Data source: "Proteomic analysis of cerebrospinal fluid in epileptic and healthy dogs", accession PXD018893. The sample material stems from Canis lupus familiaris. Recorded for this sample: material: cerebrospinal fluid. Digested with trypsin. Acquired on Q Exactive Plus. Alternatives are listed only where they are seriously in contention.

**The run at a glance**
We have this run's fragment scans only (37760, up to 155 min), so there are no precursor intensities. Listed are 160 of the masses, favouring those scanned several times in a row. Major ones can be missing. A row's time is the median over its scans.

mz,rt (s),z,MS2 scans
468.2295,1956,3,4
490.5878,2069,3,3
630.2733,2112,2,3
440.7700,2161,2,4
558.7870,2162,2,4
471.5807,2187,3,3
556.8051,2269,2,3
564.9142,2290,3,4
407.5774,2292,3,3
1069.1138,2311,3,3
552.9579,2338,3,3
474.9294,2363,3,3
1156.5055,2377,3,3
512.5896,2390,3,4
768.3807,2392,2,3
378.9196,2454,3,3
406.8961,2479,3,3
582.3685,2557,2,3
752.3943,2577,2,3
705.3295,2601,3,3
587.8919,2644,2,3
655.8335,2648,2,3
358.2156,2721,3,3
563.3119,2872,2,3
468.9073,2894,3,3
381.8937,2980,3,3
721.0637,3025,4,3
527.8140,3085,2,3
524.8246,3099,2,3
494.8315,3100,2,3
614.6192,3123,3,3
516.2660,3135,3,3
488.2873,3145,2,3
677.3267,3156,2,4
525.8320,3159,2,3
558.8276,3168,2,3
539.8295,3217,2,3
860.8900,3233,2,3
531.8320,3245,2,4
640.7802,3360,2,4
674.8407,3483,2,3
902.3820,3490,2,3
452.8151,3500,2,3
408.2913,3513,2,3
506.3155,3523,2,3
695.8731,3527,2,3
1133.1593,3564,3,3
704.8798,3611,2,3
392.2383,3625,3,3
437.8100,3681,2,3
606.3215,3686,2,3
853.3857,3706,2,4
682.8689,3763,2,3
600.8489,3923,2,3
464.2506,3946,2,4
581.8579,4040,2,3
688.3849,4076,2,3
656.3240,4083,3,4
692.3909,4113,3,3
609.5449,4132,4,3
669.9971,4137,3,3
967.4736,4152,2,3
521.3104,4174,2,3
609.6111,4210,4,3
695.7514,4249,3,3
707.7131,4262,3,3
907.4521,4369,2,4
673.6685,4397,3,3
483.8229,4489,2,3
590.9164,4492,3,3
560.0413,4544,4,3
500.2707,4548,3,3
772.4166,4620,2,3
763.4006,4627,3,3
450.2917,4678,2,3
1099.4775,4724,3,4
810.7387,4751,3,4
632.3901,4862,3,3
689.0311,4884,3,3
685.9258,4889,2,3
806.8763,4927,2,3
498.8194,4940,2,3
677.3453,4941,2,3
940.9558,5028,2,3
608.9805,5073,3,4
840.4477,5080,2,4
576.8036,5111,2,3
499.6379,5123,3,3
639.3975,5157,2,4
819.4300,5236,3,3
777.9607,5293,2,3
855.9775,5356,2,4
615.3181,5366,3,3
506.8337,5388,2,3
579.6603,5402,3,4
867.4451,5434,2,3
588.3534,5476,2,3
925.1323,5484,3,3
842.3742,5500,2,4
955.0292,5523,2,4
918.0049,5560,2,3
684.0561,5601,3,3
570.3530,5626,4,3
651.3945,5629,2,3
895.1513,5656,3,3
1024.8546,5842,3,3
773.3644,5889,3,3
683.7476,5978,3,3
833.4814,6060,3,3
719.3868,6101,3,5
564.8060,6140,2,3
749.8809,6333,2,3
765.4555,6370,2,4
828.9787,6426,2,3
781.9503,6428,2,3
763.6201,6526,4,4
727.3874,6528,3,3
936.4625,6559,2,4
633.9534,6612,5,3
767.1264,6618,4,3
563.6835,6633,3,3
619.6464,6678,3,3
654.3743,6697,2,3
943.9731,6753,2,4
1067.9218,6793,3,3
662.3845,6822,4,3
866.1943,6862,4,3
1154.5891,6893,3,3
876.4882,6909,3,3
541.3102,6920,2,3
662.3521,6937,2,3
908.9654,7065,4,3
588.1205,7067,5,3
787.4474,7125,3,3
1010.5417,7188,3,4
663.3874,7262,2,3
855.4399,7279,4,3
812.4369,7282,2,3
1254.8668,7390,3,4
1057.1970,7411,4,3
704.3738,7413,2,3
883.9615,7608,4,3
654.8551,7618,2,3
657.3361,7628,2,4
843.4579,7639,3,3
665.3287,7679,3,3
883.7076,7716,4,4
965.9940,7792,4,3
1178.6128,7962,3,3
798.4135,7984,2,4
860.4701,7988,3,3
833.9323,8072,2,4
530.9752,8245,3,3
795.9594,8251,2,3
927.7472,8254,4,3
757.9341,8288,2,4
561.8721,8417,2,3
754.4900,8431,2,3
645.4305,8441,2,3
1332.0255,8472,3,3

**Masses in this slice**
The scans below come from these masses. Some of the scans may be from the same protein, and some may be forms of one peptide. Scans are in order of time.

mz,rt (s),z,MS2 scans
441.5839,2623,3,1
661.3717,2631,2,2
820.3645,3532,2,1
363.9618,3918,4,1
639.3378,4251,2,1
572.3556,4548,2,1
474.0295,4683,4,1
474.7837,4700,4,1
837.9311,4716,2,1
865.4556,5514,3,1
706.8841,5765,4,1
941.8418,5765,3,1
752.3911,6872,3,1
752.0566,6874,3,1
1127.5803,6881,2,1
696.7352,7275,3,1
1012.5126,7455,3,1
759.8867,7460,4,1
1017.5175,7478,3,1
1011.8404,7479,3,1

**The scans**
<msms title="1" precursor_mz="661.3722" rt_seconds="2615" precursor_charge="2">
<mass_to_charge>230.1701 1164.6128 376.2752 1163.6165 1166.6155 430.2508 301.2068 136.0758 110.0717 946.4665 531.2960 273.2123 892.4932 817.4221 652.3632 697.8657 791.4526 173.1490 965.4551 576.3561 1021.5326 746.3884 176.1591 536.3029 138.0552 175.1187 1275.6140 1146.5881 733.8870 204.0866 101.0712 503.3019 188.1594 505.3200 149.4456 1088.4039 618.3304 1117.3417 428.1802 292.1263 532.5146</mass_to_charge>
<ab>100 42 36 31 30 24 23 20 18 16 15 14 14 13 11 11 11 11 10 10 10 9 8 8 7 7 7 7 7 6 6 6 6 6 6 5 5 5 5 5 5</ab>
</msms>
Sequences that fit:
- [TMT6plex]-AETSQAEK[TMT6plex] (confidence 99%)
Source protein: Spondin-1 (SPON1, A0A8C0PL07)
Fragment matches: 101.0712 = Imm-Q | 230.1701 = cleaved tag | 273.2123 = a1 | 301.2068 = b1 | 376.2752 = y1 | 430.2508 = b2 | 503.3019 = a3 | 505.3200 = y2 | 531.2960 = b3 | 576.3561 = y3 | 618.3304 = b4 | 652.3632 = prec-H2O^2 | 746.3884 = b5 | 791.4526 = y5 | 817.4221 = b6 | 892.4932 = y6 | 946.4665 = b7 | 1021.5326 = y7

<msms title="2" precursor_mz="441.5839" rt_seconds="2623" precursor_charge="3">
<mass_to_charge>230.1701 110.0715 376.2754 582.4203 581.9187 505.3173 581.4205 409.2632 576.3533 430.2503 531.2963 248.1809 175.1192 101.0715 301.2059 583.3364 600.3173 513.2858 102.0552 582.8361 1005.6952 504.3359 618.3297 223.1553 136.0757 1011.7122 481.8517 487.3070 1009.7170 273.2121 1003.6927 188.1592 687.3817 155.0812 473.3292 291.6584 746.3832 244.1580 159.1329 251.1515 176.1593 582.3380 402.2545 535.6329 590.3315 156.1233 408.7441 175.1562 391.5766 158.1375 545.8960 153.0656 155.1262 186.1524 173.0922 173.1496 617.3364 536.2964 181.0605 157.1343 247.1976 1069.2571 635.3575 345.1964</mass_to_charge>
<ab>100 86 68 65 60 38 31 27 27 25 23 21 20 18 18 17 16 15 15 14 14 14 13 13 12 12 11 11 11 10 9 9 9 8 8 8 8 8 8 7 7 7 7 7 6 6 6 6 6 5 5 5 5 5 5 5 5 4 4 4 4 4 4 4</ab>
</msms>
Sequences that fit:
- [TMT6plex]-AETSQAEK[TMT6plex] picked at isotope +1 (confidence 99%)
Source protein: Spondin-1 (SPON1, A0A8C0PL07)
Fragment matches: 101.0715 = Imm-Q | 102.0552 = Imm-E | 230.1701 = cleaved tag | 244.1580 = y2-H2O^2 | 273.2121 = a1 | 301.2059 = b1 | 376.2754 = y1 | 402.2545 = a2 | 430.2503 = b2 | 487.3070 = y2-H2O | 505.3173 = y2 | 513.2858 = b3-H2O | 531.2963 = b3 | 576.3533 = y3 | 590.3315 = a4 | 600.3173 = b4-H2O | 618.3297 = b4 | 687.3817 = y4-NH3 | 746.3832 = b5

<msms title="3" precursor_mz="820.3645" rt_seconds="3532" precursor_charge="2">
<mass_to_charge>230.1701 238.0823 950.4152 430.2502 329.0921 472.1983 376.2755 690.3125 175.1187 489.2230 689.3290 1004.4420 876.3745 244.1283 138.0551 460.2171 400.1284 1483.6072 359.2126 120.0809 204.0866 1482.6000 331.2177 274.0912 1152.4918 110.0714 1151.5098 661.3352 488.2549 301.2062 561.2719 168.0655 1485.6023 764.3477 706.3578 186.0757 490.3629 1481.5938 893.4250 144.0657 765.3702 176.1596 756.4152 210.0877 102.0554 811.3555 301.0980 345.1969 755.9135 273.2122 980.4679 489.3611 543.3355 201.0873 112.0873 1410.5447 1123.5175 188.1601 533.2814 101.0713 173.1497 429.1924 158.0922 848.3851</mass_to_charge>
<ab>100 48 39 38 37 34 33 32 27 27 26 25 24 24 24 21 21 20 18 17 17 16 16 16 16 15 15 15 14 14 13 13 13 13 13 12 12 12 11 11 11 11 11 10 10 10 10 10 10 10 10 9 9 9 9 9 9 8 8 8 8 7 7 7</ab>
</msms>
Sequences that fit:
- [TMT6plex]-EESDGEQFPGC[Carbamidomethyl]R (confidence 99%)
Source protein: Spondin-1 (SPON1, A0A8C0PL07)
Fragment matches: 101.0713 = Imm-Q | 102.0554 = Imm-E | 112.0873 = Imm-R-NH3 | 120.0809 = Imm-F | 158.0922 = y1-NH3 | 175.1187 = y1 | 230.1701 = cleaved tag | 331.2177 = a1 | 359.2126 = b1 | 472.1983 = y4-NH3 | 488.2549 = b2 | 489.2230 = y4 | 690.3125 = b4 | 764.3477 = y6 | 811.3555 = prec-H2O^2 | 848.3851 = a6 | 876.3745 = b6 | 950.4152 = y8 | 1004.4420 = b7 | 1151.5098 = b8

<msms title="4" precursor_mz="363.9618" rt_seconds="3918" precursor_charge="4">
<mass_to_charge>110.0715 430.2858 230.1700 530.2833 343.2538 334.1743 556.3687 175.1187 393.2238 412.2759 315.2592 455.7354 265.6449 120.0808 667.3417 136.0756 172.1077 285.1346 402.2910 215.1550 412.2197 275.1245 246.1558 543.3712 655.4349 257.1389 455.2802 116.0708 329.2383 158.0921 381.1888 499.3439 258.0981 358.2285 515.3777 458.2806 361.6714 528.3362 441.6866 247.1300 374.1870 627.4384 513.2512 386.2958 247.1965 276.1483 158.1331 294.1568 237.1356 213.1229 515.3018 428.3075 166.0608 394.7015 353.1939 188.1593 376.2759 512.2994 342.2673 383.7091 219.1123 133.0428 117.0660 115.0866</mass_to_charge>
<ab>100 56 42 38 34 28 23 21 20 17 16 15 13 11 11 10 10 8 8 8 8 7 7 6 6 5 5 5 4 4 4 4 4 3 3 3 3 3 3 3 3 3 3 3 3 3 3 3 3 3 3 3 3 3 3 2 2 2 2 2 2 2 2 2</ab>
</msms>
Sequences that fit:
- [TMT6plex]-ISLSGVHHFAR (confidence 99%)
Source protein: Calsyntenin-1 (LOC479600, A0A8P0NN98)
Fragment matches: 110.0715 = Imm-H | 120.0808 = Imm-F | 158.0921 = y1-NH3 | 175.1187 = y1 | 219.1123 = int FA | 230.1700 = cleaved tag | 237.1356 = int VH | 246.1558 = y2 | 247.1300 = int HH-CO | 257.1389 = int HF-CO | 265.6449 = y4^2 | 275.1245 = int HH | 285.1346 = int HF | 294.1568 = int GVH | 315.2592 = a1 | 334.1743 = y5^2 | 343.2538 = b1 | 381.1888 = int SGVH | 383.7091 = y6^2 | 393.2238 = y3 | 402.2910 = a2 | 412.2197 = y7^2 | 412.2759 = b2-H2O | 430.2858 = b2 | 455.7354 = y8^2 | 513.2512 = y4-NH3 | 515.3777 = a3 | 530.2833 = y4 | 543.3712 = b3 | 667.3417 = y5

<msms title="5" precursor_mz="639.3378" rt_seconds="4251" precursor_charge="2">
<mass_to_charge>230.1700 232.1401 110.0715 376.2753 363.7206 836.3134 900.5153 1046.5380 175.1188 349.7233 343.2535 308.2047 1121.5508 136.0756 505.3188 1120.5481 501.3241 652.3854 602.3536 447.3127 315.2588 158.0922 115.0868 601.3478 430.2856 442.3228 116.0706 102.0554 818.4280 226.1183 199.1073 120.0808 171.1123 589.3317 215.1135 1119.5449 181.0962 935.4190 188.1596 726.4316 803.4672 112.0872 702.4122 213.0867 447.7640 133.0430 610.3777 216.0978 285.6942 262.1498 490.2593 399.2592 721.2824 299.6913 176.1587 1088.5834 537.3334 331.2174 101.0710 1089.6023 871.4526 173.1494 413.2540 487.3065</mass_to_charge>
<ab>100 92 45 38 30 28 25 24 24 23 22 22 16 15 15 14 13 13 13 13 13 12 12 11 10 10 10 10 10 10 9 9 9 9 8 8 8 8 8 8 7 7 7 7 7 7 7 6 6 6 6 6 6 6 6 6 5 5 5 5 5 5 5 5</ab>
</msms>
Sequences that fit:
- [TMT6plex]-LVC[Carbamidomethyl]SELN[Deamidated]GR (confidence 99%)
Source protein: Calsyntenin-1 (LOC479600, A0A8P0NN98)
Fragment matches: 102.0554 = Imm-E | 112.0872 = Imm-R-NH3 | 133.0430 = Imm-C(cam) | 158.0922 = y1-NH3 | 175.1188 = y1 | 215.1135 = y2-NH3 | 230.1700 = cleaved tag | 232.1401 = y2 | 315.2588 = a1 | 343.2535 = b1 | 442.3228 = b2 | 602.3536 = b3 | 818.4280 = b5 | 935.4190 = y8 | 1046.5380 = b7

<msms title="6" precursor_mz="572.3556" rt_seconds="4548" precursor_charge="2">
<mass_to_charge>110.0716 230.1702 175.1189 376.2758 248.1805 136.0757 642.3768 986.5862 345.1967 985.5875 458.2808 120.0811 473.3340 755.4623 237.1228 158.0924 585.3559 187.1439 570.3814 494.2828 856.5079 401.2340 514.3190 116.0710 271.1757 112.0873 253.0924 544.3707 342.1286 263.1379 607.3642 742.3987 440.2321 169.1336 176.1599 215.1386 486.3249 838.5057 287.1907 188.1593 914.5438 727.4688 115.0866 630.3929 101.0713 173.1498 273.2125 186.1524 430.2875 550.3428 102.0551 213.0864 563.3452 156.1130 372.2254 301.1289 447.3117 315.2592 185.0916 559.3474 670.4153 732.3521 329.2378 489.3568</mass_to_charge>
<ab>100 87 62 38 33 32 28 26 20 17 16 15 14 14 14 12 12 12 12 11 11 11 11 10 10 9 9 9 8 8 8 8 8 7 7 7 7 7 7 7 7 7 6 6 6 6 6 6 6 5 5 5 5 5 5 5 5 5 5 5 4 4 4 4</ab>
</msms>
Sequences that fit:
- [TMT6plex]-GNLAGLTIR (confidence 99%)
Source protein: Calsyntenin-1 (LOC479600, A0A8P0NN98)
Fragment matches: 112.0873 = Imm-R-NH3 | 158.0924 = y1-NH3 | 175.1189 = y1 | 230.1702 = cleaved tag | 271.1757 = y2-NH3 | 287.1907 = b1 | 372.2254 = y3-NH3 | 401.2340 = b2 | 486.3249 = a3 | 514.3190 = b3 | 563.3452 = prec-H2O^2 | 585.3559 = b4 | 630.3929 = y6 | 642.3768 = b5 | 727.4688 = a6 | 755.4623 = b6 | 838.5057 = b7-H2O | 856.5079 = b7

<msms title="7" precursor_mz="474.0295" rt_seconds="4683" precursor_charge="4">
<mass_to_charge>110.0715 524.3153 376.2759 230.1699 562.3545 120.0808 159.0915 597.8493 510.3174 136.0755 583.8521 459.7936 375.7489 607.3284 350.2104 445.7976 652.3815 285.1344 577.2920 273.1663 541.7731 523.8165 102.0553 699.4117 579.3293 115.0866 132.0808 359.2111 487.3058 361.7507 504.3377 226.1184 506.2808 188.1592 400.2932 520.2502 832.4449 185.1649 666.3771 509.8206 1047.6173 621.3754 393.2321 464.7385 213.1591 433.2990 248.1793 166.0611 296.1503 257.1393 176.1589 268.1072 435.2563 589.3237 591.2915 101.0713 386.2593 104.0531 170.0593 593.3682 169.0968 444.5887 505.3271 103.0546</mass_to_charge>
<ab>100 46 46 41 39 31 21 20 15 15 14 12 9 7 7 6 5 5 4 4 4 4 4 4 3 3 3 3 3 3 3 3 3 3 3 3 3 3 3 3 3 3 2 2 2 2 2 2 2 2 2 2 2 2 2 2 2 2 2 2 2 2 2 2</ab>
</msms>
Sequences that fit:
- [TMT6plex]-YK[TMT6plex]PAEFHWK[TMT6plex] (confidence 99%)
Source protein: Calsyntenin-1 (LOC479600, A0A8P0NN98)
Fragment matches: 102.0553 = Imm-E | 110.0715 = Imm-H | 120.0808 = Imm-F | 136.0755 = Imm-Y | 159.0915 = Imm-W | 169.0968 = int PA | 230.1699 = cleaved tag | 257.1393 = int FH-CO | 273.1663 = y2-NH3^2 | 285.1344 = int FH | 350.2104 = y3^2 | 375.7489 = b2^2 | 376.2759 = y1 | 393.2321 = b1 | 444.5887 = b7^3 | 459.7936 = b4^2 | 524.3153 = b5^2 | 562.3545 = y2 | 597.8493 = b6^2 | 666.3771 = b7^2 | 699.4117 = y3 | 1047.6173 = b5

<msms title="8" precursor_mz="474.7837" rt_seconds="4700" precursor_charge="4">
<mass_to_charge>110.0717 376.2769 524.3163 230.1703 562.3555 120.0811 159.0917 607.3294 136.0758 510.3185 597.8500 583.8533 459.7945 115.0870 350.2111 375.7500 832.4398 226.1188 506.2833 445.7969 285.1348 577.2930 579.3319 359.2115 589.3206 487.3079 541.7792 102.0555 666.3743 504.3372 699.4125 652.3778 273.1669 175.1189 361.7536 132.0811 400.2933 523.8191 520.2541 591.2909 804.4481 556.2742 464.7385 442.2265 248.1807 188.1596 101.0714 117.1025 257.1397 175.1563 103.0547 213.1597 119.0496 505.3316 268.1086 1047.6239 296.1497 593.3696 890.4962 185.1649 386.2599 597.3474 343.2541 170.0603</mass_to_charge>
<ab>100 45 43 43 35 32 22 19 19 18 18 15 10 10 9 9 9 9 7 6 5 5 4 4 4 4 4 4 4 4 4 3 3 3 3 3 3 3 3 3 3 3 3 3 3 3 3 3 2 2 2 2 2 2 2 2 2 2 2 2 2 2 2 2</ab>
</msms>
Sequences that fit:
- [TMT6plex]-YK[TMT6plex]PAEFHWK[TMT6plex] picked at isotope +3 (confidence 98%)
Source protein: Calsyntenin-1 (LOC479600, A0A8P0NN98)
Fragment matches: 102.0555 = Imm-E | 110.0717 = Imm-H | 120.0811 = Imm-F | 136.0758 = Imm-Y | 159.0917 = Imm-W | 230.1703 = cleaved tag | 257.1397 = int FH-CO | 273.1669 = y2-NH3^2 | 285.1348 = int FH | 350.2111 = y3^2 | 375.7500 = b2^2 | 376.2769 = y1 | 459.7945 = b4^2 | 524.3163 = b5^2 | 562.3555 = y2 | 597.8500 = b6^2 | 666.3743 = b7^2 | 699.4125 = y3 | 1047.6239 = b5

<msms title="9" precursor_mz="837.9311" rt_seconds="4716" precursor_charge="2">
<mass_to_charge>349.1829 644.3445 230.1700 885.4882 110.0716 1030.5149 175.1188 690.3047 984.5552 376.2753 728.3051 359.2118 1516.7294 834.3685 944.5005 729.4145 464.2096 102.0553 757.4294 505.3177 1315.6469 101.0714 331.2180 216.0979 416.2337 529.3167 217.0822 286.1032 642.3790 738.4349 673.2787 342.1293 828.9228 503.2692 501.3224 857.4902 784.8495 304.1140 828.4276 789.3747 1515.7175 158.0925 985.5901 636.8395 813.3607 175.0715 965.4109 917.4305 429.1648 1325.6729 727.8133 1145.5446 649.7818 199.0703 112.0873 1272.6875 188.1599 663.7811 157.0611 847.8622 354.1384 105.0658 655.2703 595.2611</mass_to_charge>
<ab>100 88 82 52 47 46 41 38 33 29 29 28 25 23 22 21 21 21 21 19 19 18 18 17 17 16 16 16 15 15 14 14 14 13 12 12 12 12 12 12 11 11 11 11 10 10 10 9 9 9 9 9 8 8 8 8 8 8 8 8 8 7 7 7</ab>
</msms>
Sequences that fit:
- [TMT6plex]-EGLDLQVPEDSSR picked at isotope +1 (confidence 99%)
Source protein: Calsyntenin-1 (LOC479600, A0A8P0NN98)
Fragment matches: 101.0714 = Imm-Q | 102.0553 = Imm-E | 112.0873 = Imm-R-NH3 | 157.0611 = int SS-H2O | 158.0925 = y1-NH3 | 175.0715 = int SS | 175.1188 = y1 | 230.1700 = cleaved tag | 331.2180 = a1 | 342.1293 = int PED | 349.1829 = y3 | 359.2118 = b1 | 416.2337 = b2 | 464.2096 = y4 | 501.3224 = a3 | 529.3167 = b3 | 644.3445 = b4 | 673.2787 = y6-NH3 | 690.3047 = y6 | 757.4294 = b5 | 789.3747 = y7 | 828.4276 = prec-H2O^2 | 828.9228 = prec-NH3^2 | 857.4902 = a6 | 885.4882 = b6 | 917.4305 = y8 | 984.5552 = b7 | 1030.5149 = y9 | 1145.5446 = y10 | 1315.6469 = y12 | 1325.6729 = b10

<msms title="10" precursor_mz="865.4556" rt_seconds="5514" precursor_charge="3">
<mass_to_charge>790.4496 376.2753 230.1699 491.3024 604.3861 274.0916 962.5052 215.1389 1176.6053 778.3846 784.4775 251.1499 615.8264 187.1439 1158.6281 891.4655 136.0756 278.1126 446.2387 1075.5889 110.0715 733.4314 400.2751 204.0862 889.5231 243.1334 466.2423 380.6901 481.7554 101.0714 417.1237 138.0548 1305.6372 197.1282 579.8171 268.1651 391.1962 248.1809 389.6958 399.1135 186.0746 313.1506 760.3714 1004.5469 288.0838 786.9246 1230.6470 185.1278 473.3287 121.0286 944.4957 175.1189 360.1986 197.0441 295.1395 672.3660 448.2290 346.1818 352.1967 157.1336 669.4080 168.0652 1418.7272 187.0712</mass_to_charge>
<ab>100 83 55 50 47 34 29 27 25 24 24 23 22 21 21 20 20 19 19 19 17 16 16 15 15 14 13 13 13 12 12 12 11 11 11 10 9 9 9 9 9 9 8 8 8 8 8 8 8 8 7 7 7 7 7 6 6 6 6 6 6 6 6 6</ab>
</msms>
Sequences that fit:
- IHTNPSQLALTLEGDDVGELDK[TMT6plex] (confidence 99%)
Source protein: Calsyntenin-1 (LOC479600, A0A8P0NN98)
Fragment matches: 101.0714 = Imm-Q | 110.0715 = Imm-H | 157.1336 = int LA-CO | 185.1278 = int LA | 187.0712 = int EG | 187.1439 = int LT-CO | 197.1282 = int LT-H2O | 215.1389 = int LT | 230.1699 = cleaved tag | 243.1334 = int LE | 251.1499 = b2 | 288.0838 = int GDD | 295.1395 = int TNP-H2O | 313.1506 = int TNP | 352.1967 = b3 | 376.2753 = y1 | 380.6901 = b7-H2O^2 | 389.6958 = b7^2 | 417.1237 = int EGDD | 446.2387 = b8^2 | 448.2290 = b4-H2O | 466.2423 = b4 | 481.7554 = b9^2 | 491.3024 = y2 | 579.8171 = b11-H2O^2 | 604.3861 = y3 | 733.4314 = y4 | 760.3714 = b7-H2O | 778.3846 = b7 | 790.4496 = y5 | 889.5231 = y6 | 891.4655 = b8 | 944.4957 = b9-H2O | 962.5052 = b9 | 1004.5469 = y7 | 1075.5889 = b10 | 1158.6281 = b11-H2O | 1176.6053 = y9 | 1305.6372 = y10 | 1418.7272 = y11

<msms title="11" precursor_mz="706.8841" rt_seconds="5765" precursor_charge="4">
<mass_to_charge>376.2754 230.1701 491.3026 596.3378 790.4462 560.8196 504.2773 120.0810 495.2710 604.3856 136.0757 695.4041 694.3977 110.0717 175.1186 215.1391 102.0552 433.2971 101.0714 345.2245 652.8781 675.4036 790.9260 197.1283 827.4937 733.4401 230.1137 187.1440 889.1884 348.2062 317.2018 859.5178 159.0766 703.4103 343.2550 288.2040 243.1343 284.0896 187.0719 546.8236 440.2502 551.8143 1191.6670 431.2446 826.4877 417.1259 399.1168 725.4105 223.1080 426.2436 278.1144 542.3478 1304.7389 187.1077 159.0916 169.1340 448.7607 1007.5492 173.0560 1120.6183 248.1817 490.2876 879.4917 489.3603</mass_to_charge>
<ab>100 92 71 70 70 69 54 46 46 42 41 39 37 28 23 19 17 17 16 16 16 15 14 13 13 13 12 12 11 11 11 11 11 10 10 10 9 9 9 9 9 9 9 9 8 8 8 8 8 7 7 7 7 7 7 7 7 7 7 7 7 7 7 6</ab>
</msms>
Sequences that fit:
- [TMT6plex]-IHTNPSQLALTLEGDDVGELDK[TMT6plex] picked at isotope +1 (confidence 99%)
Source protein: Calsyntenin-1 (LOC479600, A0A8P0NN98)
Fragment matches: 101.0714 = Imm-Q | 102.0552 = Imm-E | 110.0717 = Imm-H | 159.0766 = int EG-CO | 173.0560 = int GD | 187.0719 = int EG | 187.1440 = int LT-CO | 197.1283 = int LT-H2O | 215.1391 = int LT | 230.1701 = cleaved tag | 243.1343 = int LE | 343.2550 = b1 | 348.2062 = b4^2 | 376.2754 = y1 | 417.1259 = int EGDD | 431.2446 = b6-H2O^2 | 440.2502 = b6^2 | 491.3026 = y2 | 495.2710 = b7-H2O^2 | 504.2773 = b7^2 | 551.8143 = b8-H2O^2 | 560.8196 = b8^2 | 596.3378 = b9^2 | 604.3856 = y3 | 652.8781 = b10^2 | 694.3977 = b11-H2O^2 | 695.4041 = b4 | 703.4103 = b11^2 | 790.4462 = y5 | 879.4917 = b6 | 1007.5492 = b7 | 1120.6183 = b8 | 1191.6670 = b9 | 1304.7389 = b10

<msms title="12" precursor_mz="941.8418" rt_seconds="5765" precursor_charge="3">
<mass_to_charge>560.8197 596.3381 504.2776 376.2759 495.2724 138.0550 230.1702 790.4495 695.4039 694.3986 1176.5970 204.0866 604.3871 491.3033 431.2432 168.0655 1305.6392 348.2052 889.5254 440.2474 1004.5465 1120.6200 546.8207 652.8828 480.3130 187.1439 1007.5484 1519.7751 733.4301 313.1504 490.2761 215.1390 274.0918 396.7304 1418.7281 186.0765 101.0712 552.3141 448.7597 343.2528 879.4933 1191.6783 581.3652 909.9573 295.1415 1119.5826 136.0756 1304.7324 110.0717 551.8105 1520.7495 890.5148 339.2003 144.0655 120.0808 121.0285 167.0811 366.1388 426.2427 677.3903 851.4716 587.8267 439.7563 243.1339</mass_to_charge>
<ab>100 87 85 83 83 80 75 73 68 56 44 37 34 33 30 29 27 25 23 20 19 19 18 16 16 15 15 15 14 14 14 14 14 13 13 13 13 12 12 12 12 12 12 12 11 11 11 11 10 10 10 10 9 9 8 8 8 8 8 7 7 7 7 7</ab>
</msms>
Against scan 10, the neutral mass is about 229.16 Da heavier. Shared peaks include that scan's y3, y4, y5, y6, y7, y9, y10 and y11. Shifted by that mass, divided by the ion's charge: scan 10's b2 to 480.3130, b3 to 581.3652, b4 to 695.4039, b7 to 1007.5484, b7^2 to 504.2776.
Sequences that fit:
- [TMT6plex]-IHTNPSQLALTLEGDDVGELDK[TMT6plex] (confidence 99%)
Source protein: Calsyntenin-1 (LOC479600, A0A8P0NN98)
Fragment matches: 101.0712 = Imm-Q | 110.0717 = Imm-H | 187.1439 = int LT-CO | 215.1390 = int LT | 230.1702 = cleaved tag | 243.1339 = int LE | 295.1415 = int TNP-H2O | 313.1504 = int TNP | 339.2003 = b4-H2O^2 | 343.2528 = b1 | 348.2052 = b4^2 | 376.2759 = y1 | 396.7304 = b5^2 | 431.2432 = b6-H2O^2 | 440.2474 = b6^2 | 480.3130 = b2 | 491.3033 = y2 | 495.2724 = b7-H2O^2 | 504.2776 = b7^2 | 551.8105 = b8-H2O^2 | 552.3141 = b8-H2O^2 M+1 | 560.8197 = b8^2 | 581.3652 = b3 | 587.8267 = b9-NH3^2 | 596.3381 = b9^2 | 604.3871 = y3 | 652.8828 = b10^2 | 677.3903 = b4-H2O | 694.3986 = b11-H2O^2 | 695.4039 = b4 | 733.4301 = y4 | 790.4495 = y5 | 879.4933 = b6 | 889.5254 = y6 | 1004.5465 = y7 | 1007.5484 = b7 | 1119.5826 = y8 | 1120.6200 = b8 | 1176.5970 = y9 | 1191.6783 = b9 | 1305.6392 = y10 | 1418.7281 = y11 | 1519.7751 = y12

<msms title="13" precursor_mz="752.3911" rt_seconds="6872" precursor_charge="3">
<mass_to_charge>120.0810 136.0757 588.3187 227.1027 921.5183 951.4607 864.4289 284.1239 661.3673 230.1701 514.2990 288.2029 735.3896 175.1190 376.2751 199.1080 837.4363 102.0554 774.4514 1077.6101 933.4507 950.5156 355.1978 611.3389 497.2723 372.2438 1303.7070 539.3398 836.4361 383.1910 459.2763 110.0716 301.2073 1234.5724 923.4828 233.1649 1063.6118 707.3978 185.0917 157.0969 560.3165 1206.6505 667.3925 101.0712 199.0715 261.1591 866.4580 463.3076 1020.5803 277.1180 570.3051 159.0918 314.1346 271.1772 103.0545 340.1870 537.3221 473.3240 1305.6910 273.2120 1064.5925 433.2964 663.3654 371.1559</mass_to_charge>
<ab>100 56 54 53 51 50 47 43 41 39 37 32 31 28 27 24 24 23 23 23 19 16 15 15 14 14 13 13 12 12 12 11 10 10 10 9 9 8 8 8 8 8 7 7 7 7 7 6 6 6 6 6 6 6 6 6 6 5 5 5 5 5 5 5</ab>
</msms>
Sequences that fit:
- [TMT6plex]-AASEFESPEGVFLFPELR picked at isotope +1 (confidence 99%)
Source protein: Calsyntenin-1 (LOC479600, A0A8P0NN98)
Fragment matches: 102.0554 = Imm-E | 120.0810 = Imm-F | 157.0969 = int GV | 175.1190 = y1 | 185.0917 = int SP | 199.1080 = int PE-CO | 227.1027 = int PE | 230.1701 = cleaved tag | 233.1649 = int FL-CO | 261.1591 = int FL | 271.1772 = y2-NH3 | 273.2120 = a1 | 277.1180 = int EF | 284.1239 = int PEG | 288.2029 = y2 | 301.2073 = b1 | 314.1346 = int ESP | 340.1870 = int PEL | 371.1559 = int SPEG | 372.2438 = b2 | 383.1910 = int PEGV | 459.2763 = b3 | 497.2723 = y4-NH3 | 514.2990 = y4 | 570.3051 = b4-H2O | 588.3187 = b4 | 661.3673 = y5 | 735.3896 = b5 | 774.4514 = y6 | 836.4361 = a6 | 837.4363 = a6 M+1 | 864.4289 = b6 | 921.5183 = y7 | 933.4507 = b7-H2O | 951.4607 = b7 | 1020.5803 = y8 | 1077.6101 = y9 | 1206.6505 = y10 | 1234.5724 = b10 | 1303.7070 = y11

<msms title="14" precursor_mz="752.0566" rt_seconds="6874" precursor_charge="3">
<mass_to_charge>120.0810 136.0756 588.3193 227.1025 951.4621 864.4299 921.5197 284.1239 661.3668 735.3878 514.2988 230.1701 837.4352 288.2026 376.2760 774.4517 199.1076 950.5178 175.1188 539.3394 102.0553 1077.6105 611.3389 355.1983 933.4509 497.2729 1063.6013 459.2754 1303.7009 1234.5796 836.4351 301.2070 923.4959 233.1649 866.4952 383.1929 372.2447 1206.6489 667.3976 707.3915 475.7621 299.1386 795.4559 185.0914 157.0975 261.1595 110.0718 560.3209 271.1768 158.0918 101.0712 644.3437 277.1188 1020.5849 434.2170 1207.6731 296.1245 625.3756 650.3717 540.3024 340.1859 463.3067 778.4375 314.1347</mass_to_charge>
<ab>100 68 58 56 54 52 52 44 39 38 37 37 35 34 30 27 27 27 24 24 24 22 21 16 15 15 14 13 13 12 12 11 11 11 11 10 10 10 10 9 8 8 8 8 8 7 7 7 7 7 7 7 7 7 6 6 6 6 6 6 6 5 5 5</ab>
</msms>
Sequences that fit:
- [TMT6plex]-AASEFESPEGVFLFPELR (confidence 99%)
Source protein: Calsyntenin-1 (LOC479600, A0A8P0NN98)
Fragment matches: 102.0553 = Imm-E | 120.0810 = Imm-F | 157.0975 = int GV | 158.0918 = y1-NH3 | 175.1188 = y1 | 185.0914 = int SP | 199.1076 = int PE-CO | 227.1025 = int PE | 230.1701 = cleaved tag | 233.1649 = int FL-CO | 261.1595 = int FL | 271.1768 = y2-NH3 | 277.1188 = int EF | 284.1239 = int PEG | 288.2026 = y2 | 296.1245 = int ESP-H2O | 301.2070 = b1 | 314.1347 = int ESP | 340.1859 = int PEL | 372.2447 = b2 | 383.1929 = int PEGV | 459.2754 = b3 | 497.2729 = y4-NH3 | 514.2988 = y4 | 560.3209 = a4 | 588.3193 = b4 | 644.3437 = y5-NH3 | 661.3668 = y5 | 707.3915 = a5 | 735.3878 = b5 | 774.4517 = y6 | 836.4351 = a6 | 864.4299 = b6 | 921.5197 = y7 | 933.4509 = b7-H2O | 951.4621 = b7 | 1020.5849 = y8 | 1077.6105 = y9 | 1206.6489 = y10 | 1234.5796 = b10 | 1303.7009 = y11

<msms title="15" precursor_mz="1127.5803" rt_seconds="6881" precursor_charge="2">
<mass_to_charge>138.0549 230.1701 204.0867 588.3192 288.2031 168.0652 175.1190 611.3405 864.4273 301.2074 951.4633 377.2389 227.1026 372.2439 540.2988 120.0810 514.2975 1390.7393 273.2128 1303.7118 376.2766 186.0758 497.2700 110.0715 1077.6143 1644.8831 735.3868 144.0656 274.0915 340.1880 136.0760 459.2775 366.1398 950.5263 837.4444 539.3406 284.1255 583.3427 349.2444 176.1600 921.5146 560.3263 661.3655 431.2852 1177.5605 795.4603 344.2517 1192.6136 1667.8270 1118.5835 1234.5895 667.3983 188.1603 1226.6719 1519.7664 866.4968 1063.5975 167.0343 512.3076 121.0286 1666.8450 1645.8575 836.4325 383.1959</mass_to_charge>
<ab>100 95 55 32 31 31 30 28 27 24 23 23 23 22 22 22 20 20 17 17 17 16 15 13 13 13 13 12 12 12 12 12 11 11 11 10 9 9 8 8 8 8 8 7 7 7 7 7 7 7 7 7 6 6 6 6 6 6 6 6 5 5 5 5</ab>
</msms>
Same neutral mass as scan 14, at another charge and at about the same time. Shared peaks include scan 14's b10, y1, y2, y4, y5, y7, y9 and y11.
Sequences that fit:
- [TMT6plex]-AASEFESPEGVFLFPELR (confidence 99%)
Source protein: Calsyntenin-1 (LOC479600, A0A8P0NN98)
Fragment matches: 120.0810 = Imm-F | 175.1190 = y1 | 230.1701 = cleaved tag | 273.2128 = a1 | 284.1255 = int PEG | 288.2031 = y2 | 301.2074 = b1 | 340.1880 = int PEL | 344.2517 = a2 | 372.2439 = b2 | 431.2852 = a3 | 459.2775 = b3 | 497.2700 = y4-NH3 | 514.2975 = y4 | 560.3263 = a4 | 588.3192 = b4 | 661.3655 = y5 | 735.3868 = b5 | 836.4325 = a6 | 864.4273 = b6 | 921.5146 = y7 | 951.4633 = b7 | 1077.6143 = y9 | 1118.5835 = prec-H2O^2 | 1177.5605 = b9 | 1234.5895 = b10 | 1303.7118 = y11 | 1390.7393 = y12 | 1519.7664 = y13 | 1666.8450 = y14

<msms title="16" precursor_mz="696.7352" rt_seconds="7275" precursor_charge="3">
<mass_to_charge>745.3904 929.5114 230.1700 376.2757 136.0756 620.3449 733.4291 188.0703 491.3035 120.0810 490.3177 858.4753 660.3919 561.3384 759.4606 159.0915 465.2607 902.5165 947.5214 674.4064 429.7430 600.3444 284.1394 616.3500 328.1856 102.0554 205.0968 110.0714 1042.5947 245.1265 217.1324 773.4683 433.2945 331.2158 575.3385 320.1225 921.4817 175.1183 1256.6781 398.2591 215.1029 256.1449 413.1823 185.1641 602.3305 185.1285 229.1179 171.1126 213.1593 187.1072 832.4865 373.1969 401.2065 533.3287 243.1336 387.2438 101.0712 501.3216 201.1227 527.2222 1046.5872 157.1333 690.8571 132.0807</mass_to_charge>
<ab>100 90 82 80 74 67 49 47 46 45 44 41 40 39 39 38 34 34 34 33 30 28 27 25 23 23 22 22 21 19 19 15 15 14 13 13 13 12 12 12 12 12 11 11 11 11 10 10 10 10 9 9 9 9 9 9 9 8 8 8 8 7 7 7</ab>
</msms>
Sequences that fit:
- [TMT6plex]-SLADELALVDVLEDK[TMT6plex] (confidence 99%)
Source protein: L-lactate dehydrogenase (A0A8C0NDT6)
Fragment matches: 102.0554 = Imm-E | 230.1700 = cleaved tag | 328.1856 = int LVD | 376.2757 = y1 | 465.2607 = y6-H2O^2 | 491.3035 = y2 | 501.3216 = b3 | 602.3305 = y3-H2O | 616.3500 = b4 | 620.3449 = y3 | 733.4291 = y4 | 745.3904 = b5 | 832.4865 = y5 | 858.4753 = b6 | 929.5114 = b7 | 947.5214 = y6 | 1042.5947 = b8 | 1046.5872 = y7 | 1256.6781 = b10

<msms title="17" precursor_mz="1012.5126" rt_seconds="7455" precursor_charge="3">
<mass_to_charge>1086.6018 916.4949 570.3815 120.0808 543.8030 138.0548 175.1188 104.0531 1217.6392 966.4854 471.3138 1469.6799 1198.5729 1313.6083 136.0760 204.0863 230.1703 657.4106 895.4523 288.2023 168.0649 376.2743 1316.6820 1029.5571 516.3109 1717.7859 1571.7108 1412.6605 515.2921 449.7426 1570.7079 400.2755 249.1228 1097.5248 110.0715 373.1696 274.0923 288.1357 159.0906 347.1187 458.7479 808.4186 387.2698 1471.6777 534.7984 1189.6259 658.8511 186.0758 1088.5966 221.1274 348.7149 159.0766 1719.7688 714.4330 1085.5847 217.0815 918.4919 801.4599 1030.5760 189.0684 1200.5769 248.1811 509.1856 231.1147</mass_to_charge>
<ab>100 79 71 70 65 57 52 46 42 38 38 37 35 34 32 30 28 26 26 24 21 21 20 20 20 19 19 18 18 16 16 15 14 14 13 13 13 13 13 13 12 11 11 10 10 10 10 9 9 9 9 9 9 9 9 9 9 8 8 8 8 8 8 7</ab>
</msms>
Sequences that fit:
- [TMT6plex]-GIAVSGSDLGMVFTGVDTMASYEEVLR picked at isotope +2 (confidence 99%)
Source protein: Calsyntenin-1 (LOC479600, A0A8P0NN98)
Fragment matches: 104.0531 = Imm-M | 120.0808 = Imm-F | 136.0760 = Imm-Y | 159.0766 = int TG | 175.1188 = y1 | 189.0684 = int GM | 217.0815 = int DT | 221.1274 = int FT-CO | 230.1703 = cleaved tag | 231.1147 = int MV | 249.1228 = int FT | 288.1357 = int GMV | 288.2023 = y2 | 347.1187 = int SGSD | 373.1696 = int GSDL | 387.2698 = y3 | 400.2755 = b2 | 471.3138 = b3 | 509.1856 = int SYEE | 516.3109 = y4 | 570.3815 = b4 | 657.4106 = b5 | 714.4330 = b6 | 801.4599 = b7 | 808.4186 = y6 | 895.4523 = y7 | 916.4949 = b8 | 966.4854 = y8 | 1086.6018 = b10 | 1097.5248 = y9 | 1198.5729 = y10 | 1217.6392 = b11 | 1313.6083 = y11 | 1316.6820 = b12 | 1412.6605 = y12 | 1469.6799 = y13 | 1717.7859 = y15

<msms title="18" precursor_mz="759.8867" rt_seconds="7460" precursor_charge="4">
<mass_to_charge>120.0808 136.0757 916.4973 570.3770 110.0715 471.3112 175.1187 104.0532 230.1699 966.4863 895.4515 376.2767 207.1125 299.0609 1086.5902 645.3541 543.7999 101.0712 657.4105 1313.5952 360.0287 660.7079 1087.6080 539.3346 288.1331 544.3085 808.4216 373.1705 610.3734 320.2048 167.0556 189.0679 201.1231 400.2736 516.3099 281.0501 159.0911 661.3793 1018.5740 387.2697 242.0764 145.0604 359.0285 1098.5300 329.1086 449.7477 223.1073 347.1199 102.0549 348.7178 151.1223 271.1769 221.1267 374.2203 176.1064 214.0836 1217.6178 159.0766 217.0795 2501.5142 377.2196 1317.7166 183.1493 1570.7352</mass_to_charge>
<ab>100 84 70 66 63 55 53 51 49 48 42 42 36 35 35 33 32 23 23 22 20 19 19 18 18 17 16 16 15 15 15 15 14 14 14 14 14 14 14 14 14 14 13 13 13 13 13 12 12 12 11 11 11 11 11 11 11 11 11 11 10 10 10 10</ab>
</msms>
Sequences that fit:
- [TMT6plex]-GIAVSGSDLGMVFTGVDTMASYEEVLR picked at isotope +3 (confidence 99%)
Source protein: Calsyntenin-1 (LOC479600, A0A8P0NN98)
Fragment matches: 102.0549 = Imm-E | 104.0532 = Imm-M | 120.0808 = Imm-F | 136.0757 = Imm-Y | 145.0604 = int SG | 159.0766 = int TG | 175.1187 = y1 | 189.0679 = int GM | 217.0795 = int DT | 230.1699 = cleaved tag | 271.1769 = y2-NH3 | 347.1199 = int SGSD | 373.1705 = int GSDL | 387.2697 = y3 | 400.2736 = b2 | 471.3112 = b3 | 516.3099 = y4 | 570.3770 = b4 | 645.3541 = y5 | 657.4105 = b5 | 808.4216 = y6 | 895.4515 = y7 | 916.4973 = b8 | 966.4863 = y8 | 1086.5902 = b10 | 1217.6178 = b11 | 1313.5952 = y11 | 1570.7352 = y14

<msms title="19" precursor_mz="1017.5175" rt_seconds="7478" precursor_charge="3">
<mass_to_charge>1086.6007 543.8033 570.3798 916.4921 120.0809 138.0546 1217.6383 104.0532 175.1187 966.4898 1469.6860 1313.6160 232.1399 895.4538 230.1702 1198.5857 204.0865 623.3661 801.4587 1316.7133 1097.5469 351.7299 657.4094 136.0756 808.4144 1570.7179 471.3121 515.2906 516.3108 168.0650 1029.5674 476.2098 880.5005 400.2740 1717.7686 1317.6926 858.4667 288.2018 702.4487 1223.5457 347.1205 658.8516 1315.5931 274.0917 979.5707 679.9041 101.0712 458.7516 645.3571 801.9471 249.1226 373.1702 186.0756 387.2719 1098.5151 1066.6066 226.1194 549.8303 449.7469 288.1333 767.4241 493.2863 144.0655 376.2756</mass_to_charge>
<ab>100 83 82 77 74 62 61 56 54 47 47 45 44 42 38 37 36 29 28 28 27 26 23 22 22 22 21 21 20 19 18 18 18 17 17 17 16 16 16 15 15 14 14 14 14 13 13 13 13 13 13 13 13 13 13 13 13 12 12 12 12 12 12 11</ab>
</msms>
Sequences that fit:
- [TMT6plex]-GIAVSGSDLGM[Oxidation]VFTGVDTMASYEEVLR picked at isotope +1 (confidence 80%)
- [TMT6plex]-GIAVSGSDLGMVFTGVDTM[Oxidation]ASYEEVLR picked at isotope +1 (confidence 10%)
Source protein: Calsyntenin-1 (LOC479600, A0A8P0NN98)
Fragment matches (top candidate): 104.0532 = Imm-M | 120.0809 = Imm-F | 136.0756 = Imm-Y | 175.1187 = y1 | 230.1702 = cleaved tag | 249.1226 = int FT | 288.2018 = y2 | 347.1205 = int SGSD | 373.1702 = int GSDL | 387.2719 = y3 | 400.2740 = b2 | 471.3121 = b3 | 516.3108 = y4 | 570.3798 = b4 | 645.3571 = y5 | 657.4094 = b5 | 801.4587 = b7 | 808.4144 = y6 | 895.4538 = y7 | 916.4921 = b8 | 966.4898 = y8 | 1029.5674 = b9 | 1086.6007 = b10 | 1097.5469 = y9 | 1198.5857 = y10 | 1313.6160 = y11 | 1469.6860 = y13 | 1570.7179 = y14

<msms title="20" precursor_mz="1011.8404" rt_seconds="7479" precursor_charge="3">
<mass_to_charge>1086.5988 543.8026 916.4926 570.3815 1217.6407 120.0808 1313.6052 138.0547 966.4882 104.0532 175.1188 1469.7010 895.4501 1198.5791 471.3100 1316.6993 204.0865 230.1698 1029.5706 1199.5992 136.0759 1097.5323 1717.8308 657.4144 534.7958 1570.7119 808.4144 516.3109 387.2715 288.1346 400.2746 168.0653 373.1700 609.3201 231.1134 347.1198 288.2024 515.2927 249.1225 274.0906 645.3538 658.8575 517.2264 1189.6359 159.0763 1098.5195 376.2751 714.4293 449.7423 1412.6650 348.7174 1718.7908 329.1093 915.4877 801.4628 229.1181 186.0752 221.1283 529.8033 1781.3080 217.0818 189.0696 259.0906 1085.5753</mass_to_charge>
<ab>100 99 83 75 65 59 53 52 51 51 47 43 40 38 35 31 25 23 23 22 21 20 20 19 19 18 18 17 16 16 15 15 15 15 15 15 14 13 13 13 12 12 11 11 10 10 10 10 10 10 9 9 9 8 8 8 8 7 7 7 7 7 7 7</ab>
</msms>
Sequences that fit:
- [TMT6plex]-GIAVSGSDLGMVFTGVDTMASYEEVLR (confidence 99%)
Source protein: Calsyntenin-1 (LOC479600, A0A8P0NN98)
Fragment matches: 104.0532 = Imm-M | 120.0808 = Imm-F | 136.0759 = Imm-Y | 159.0763 = int TG | 175.1188 = y1 | 189.0696 = int GM | 217.0818 = int DT | 221.1283 = int FT-CO | 229.1181 = int DL | 230.1698 = cleaved tag | 231.1134 = int MV | 249.1225 = int FT | 259.0906 = int EE | 288.1346 = int GMV | 288.2024 = y2 | 347.1198 = int SGSD | 373.1700 = int GSDL | 387.2715 = y3 | 400.2746 = b2 | 471.3100 = b3 | 516.3109 = y4 | 570.3815 = b4 | 645.3538 = y5 | 657.4144 = b5 | 714.4293 = b6 | 801.4628 = b7 | 808.4144 = y6 | 895.4501 = y7 | 916.4926 = b8 | 966.4882 = y8 | 1029.5706 = b9 | 1086.5988 = b10 | 1097.5323 = y9 | 1189.6359 = a11 | 1198.5791 = y10 | 1217.6407 = b11 | 1313.6052 = y11 | 1316.6993 = b12 | 1412.6650 = y12 | 1469.7010 = y13 | 1570.7119 = y14 | 1717.8308 = y15

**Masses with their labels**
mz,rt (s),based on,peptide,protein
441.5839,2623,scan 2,[TMT6plex]-AETSQAEK[TMT6plex] picked at isotope +1,SPON1
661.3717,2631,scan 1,[TMT6plex]-AETSQAEK[TMT6plex],SPON1
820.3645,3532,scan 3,[TMT6plex]-EESDGEQFPGC[Carbamidomethyl]R,SPON1
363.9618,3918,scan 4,[TMT6plex]-ISLSGVHHFAR,Calsyntenin-1 (A0A8P0NN98)
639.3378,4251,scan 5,[TMT6plex]-LVC[Carbamidomethyl]SELN[Deamidated]GR,Calsyntenin-1 (A0A8P0NN98)
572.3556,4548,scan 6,[TMT6plex]-GNLAGLTIR,Calsyntenin-1 (A0A8P0NN98)
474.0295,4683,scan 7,[TMT6plex]-YK[TMT6plex]PAEFHWK[TMT6plex],Calsyntenin-1 (A0A8P0NN98)
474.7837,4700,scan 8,[TMT6plex]-YK[TMT6plex]PAEFHWK[TMT6plex] picked at isotope +3,Calsyntenin-1 (A0A8P0NN98)
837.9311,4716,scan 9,[TMT6plex]-EGLDLQVPEDSSR picked at isotope +1,Calsyntenin-1 (A0A8P0NN98)
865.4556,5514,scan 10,IHTNPSQLALTLEGDDVGELDK[TMT6plex],Calsyntenin-1 (A0A8P0NN98)
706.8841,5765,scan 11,[TMT6plex]-IHTNPSQLALTLEGDDVGELDK[TMT6plex] picked at isotope +1,Calsyntenin-1 (A0A8P0NN98)
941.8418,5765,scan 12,[TMT6plex]-IHTNPSQLALTLEGDDVGELDK[TMT6plex],Calsyntenin-1 (A0A8P0NN98)
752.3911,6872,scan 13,[TMT6plex]-AASEFESPEGVFLFPELR picked at isotope +1,Calsyntenin-1 (A0A8P0NN98)
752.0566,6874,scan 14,[TMT6plex]-AASEFESPEGVFLFPELR,Calsyntenin-1 (A0A8P0NN98)
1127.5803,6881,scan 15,[TMT6plex]-AASEFESPEGVFLFPELR,Calsyntenin-1 (A0A8P0NN98)
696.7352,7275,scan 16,[TMT6plex]-SLADELALVDVLEDK[TMT6plex],L-lactate dehydrogenase (A0A8C0NDT6)
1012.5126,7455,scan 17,[TMT6plex]-GIAVSGSDLGMVFTGVDTMASYEEVLR picked at isotope +2,Calsyntenin-1 (A0A8P0NN98)
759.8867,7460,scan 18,[TMT6plex]-GIAVSGSDLGMVFTGVDTMASYEEVLR picked at isotope +3,Calsyntenin-1 (A0A8P0NN98)
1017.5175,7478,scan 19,[TMT6plex]-GIAVSGSDLGM[Oxidation]VFTGVDTMASYEEVLR picked at isotope +1 (site uncertain),Calsyntenin-1 (A0A8P0NN98)
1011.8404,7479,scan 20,[TMT6plex]-GIAVSGSDLGMVFTGVDTMASYEEVLR,Calsyntenin-1 (A0A8P0NN98)

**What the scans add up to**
- Scans 1, 2 and 3: 2 peptides of Spondin-1 (SPON1, A0A8C0PL07). These scans cover residues 597-604 and 745-756 of its 807 residues.
- Scans 4, 5, 6, 7, 8, 9, 10, 11, 12, 13, 14, 15, 17, 18, 19 and 20: 8 peptides of Calsyntenin-1 (LOC479600, A0A8P0NN98). These scans cover residues 463-471, 559-567, 585-597, 601-622, 677-705, 769-795 and 814-822 of its 1034 residues.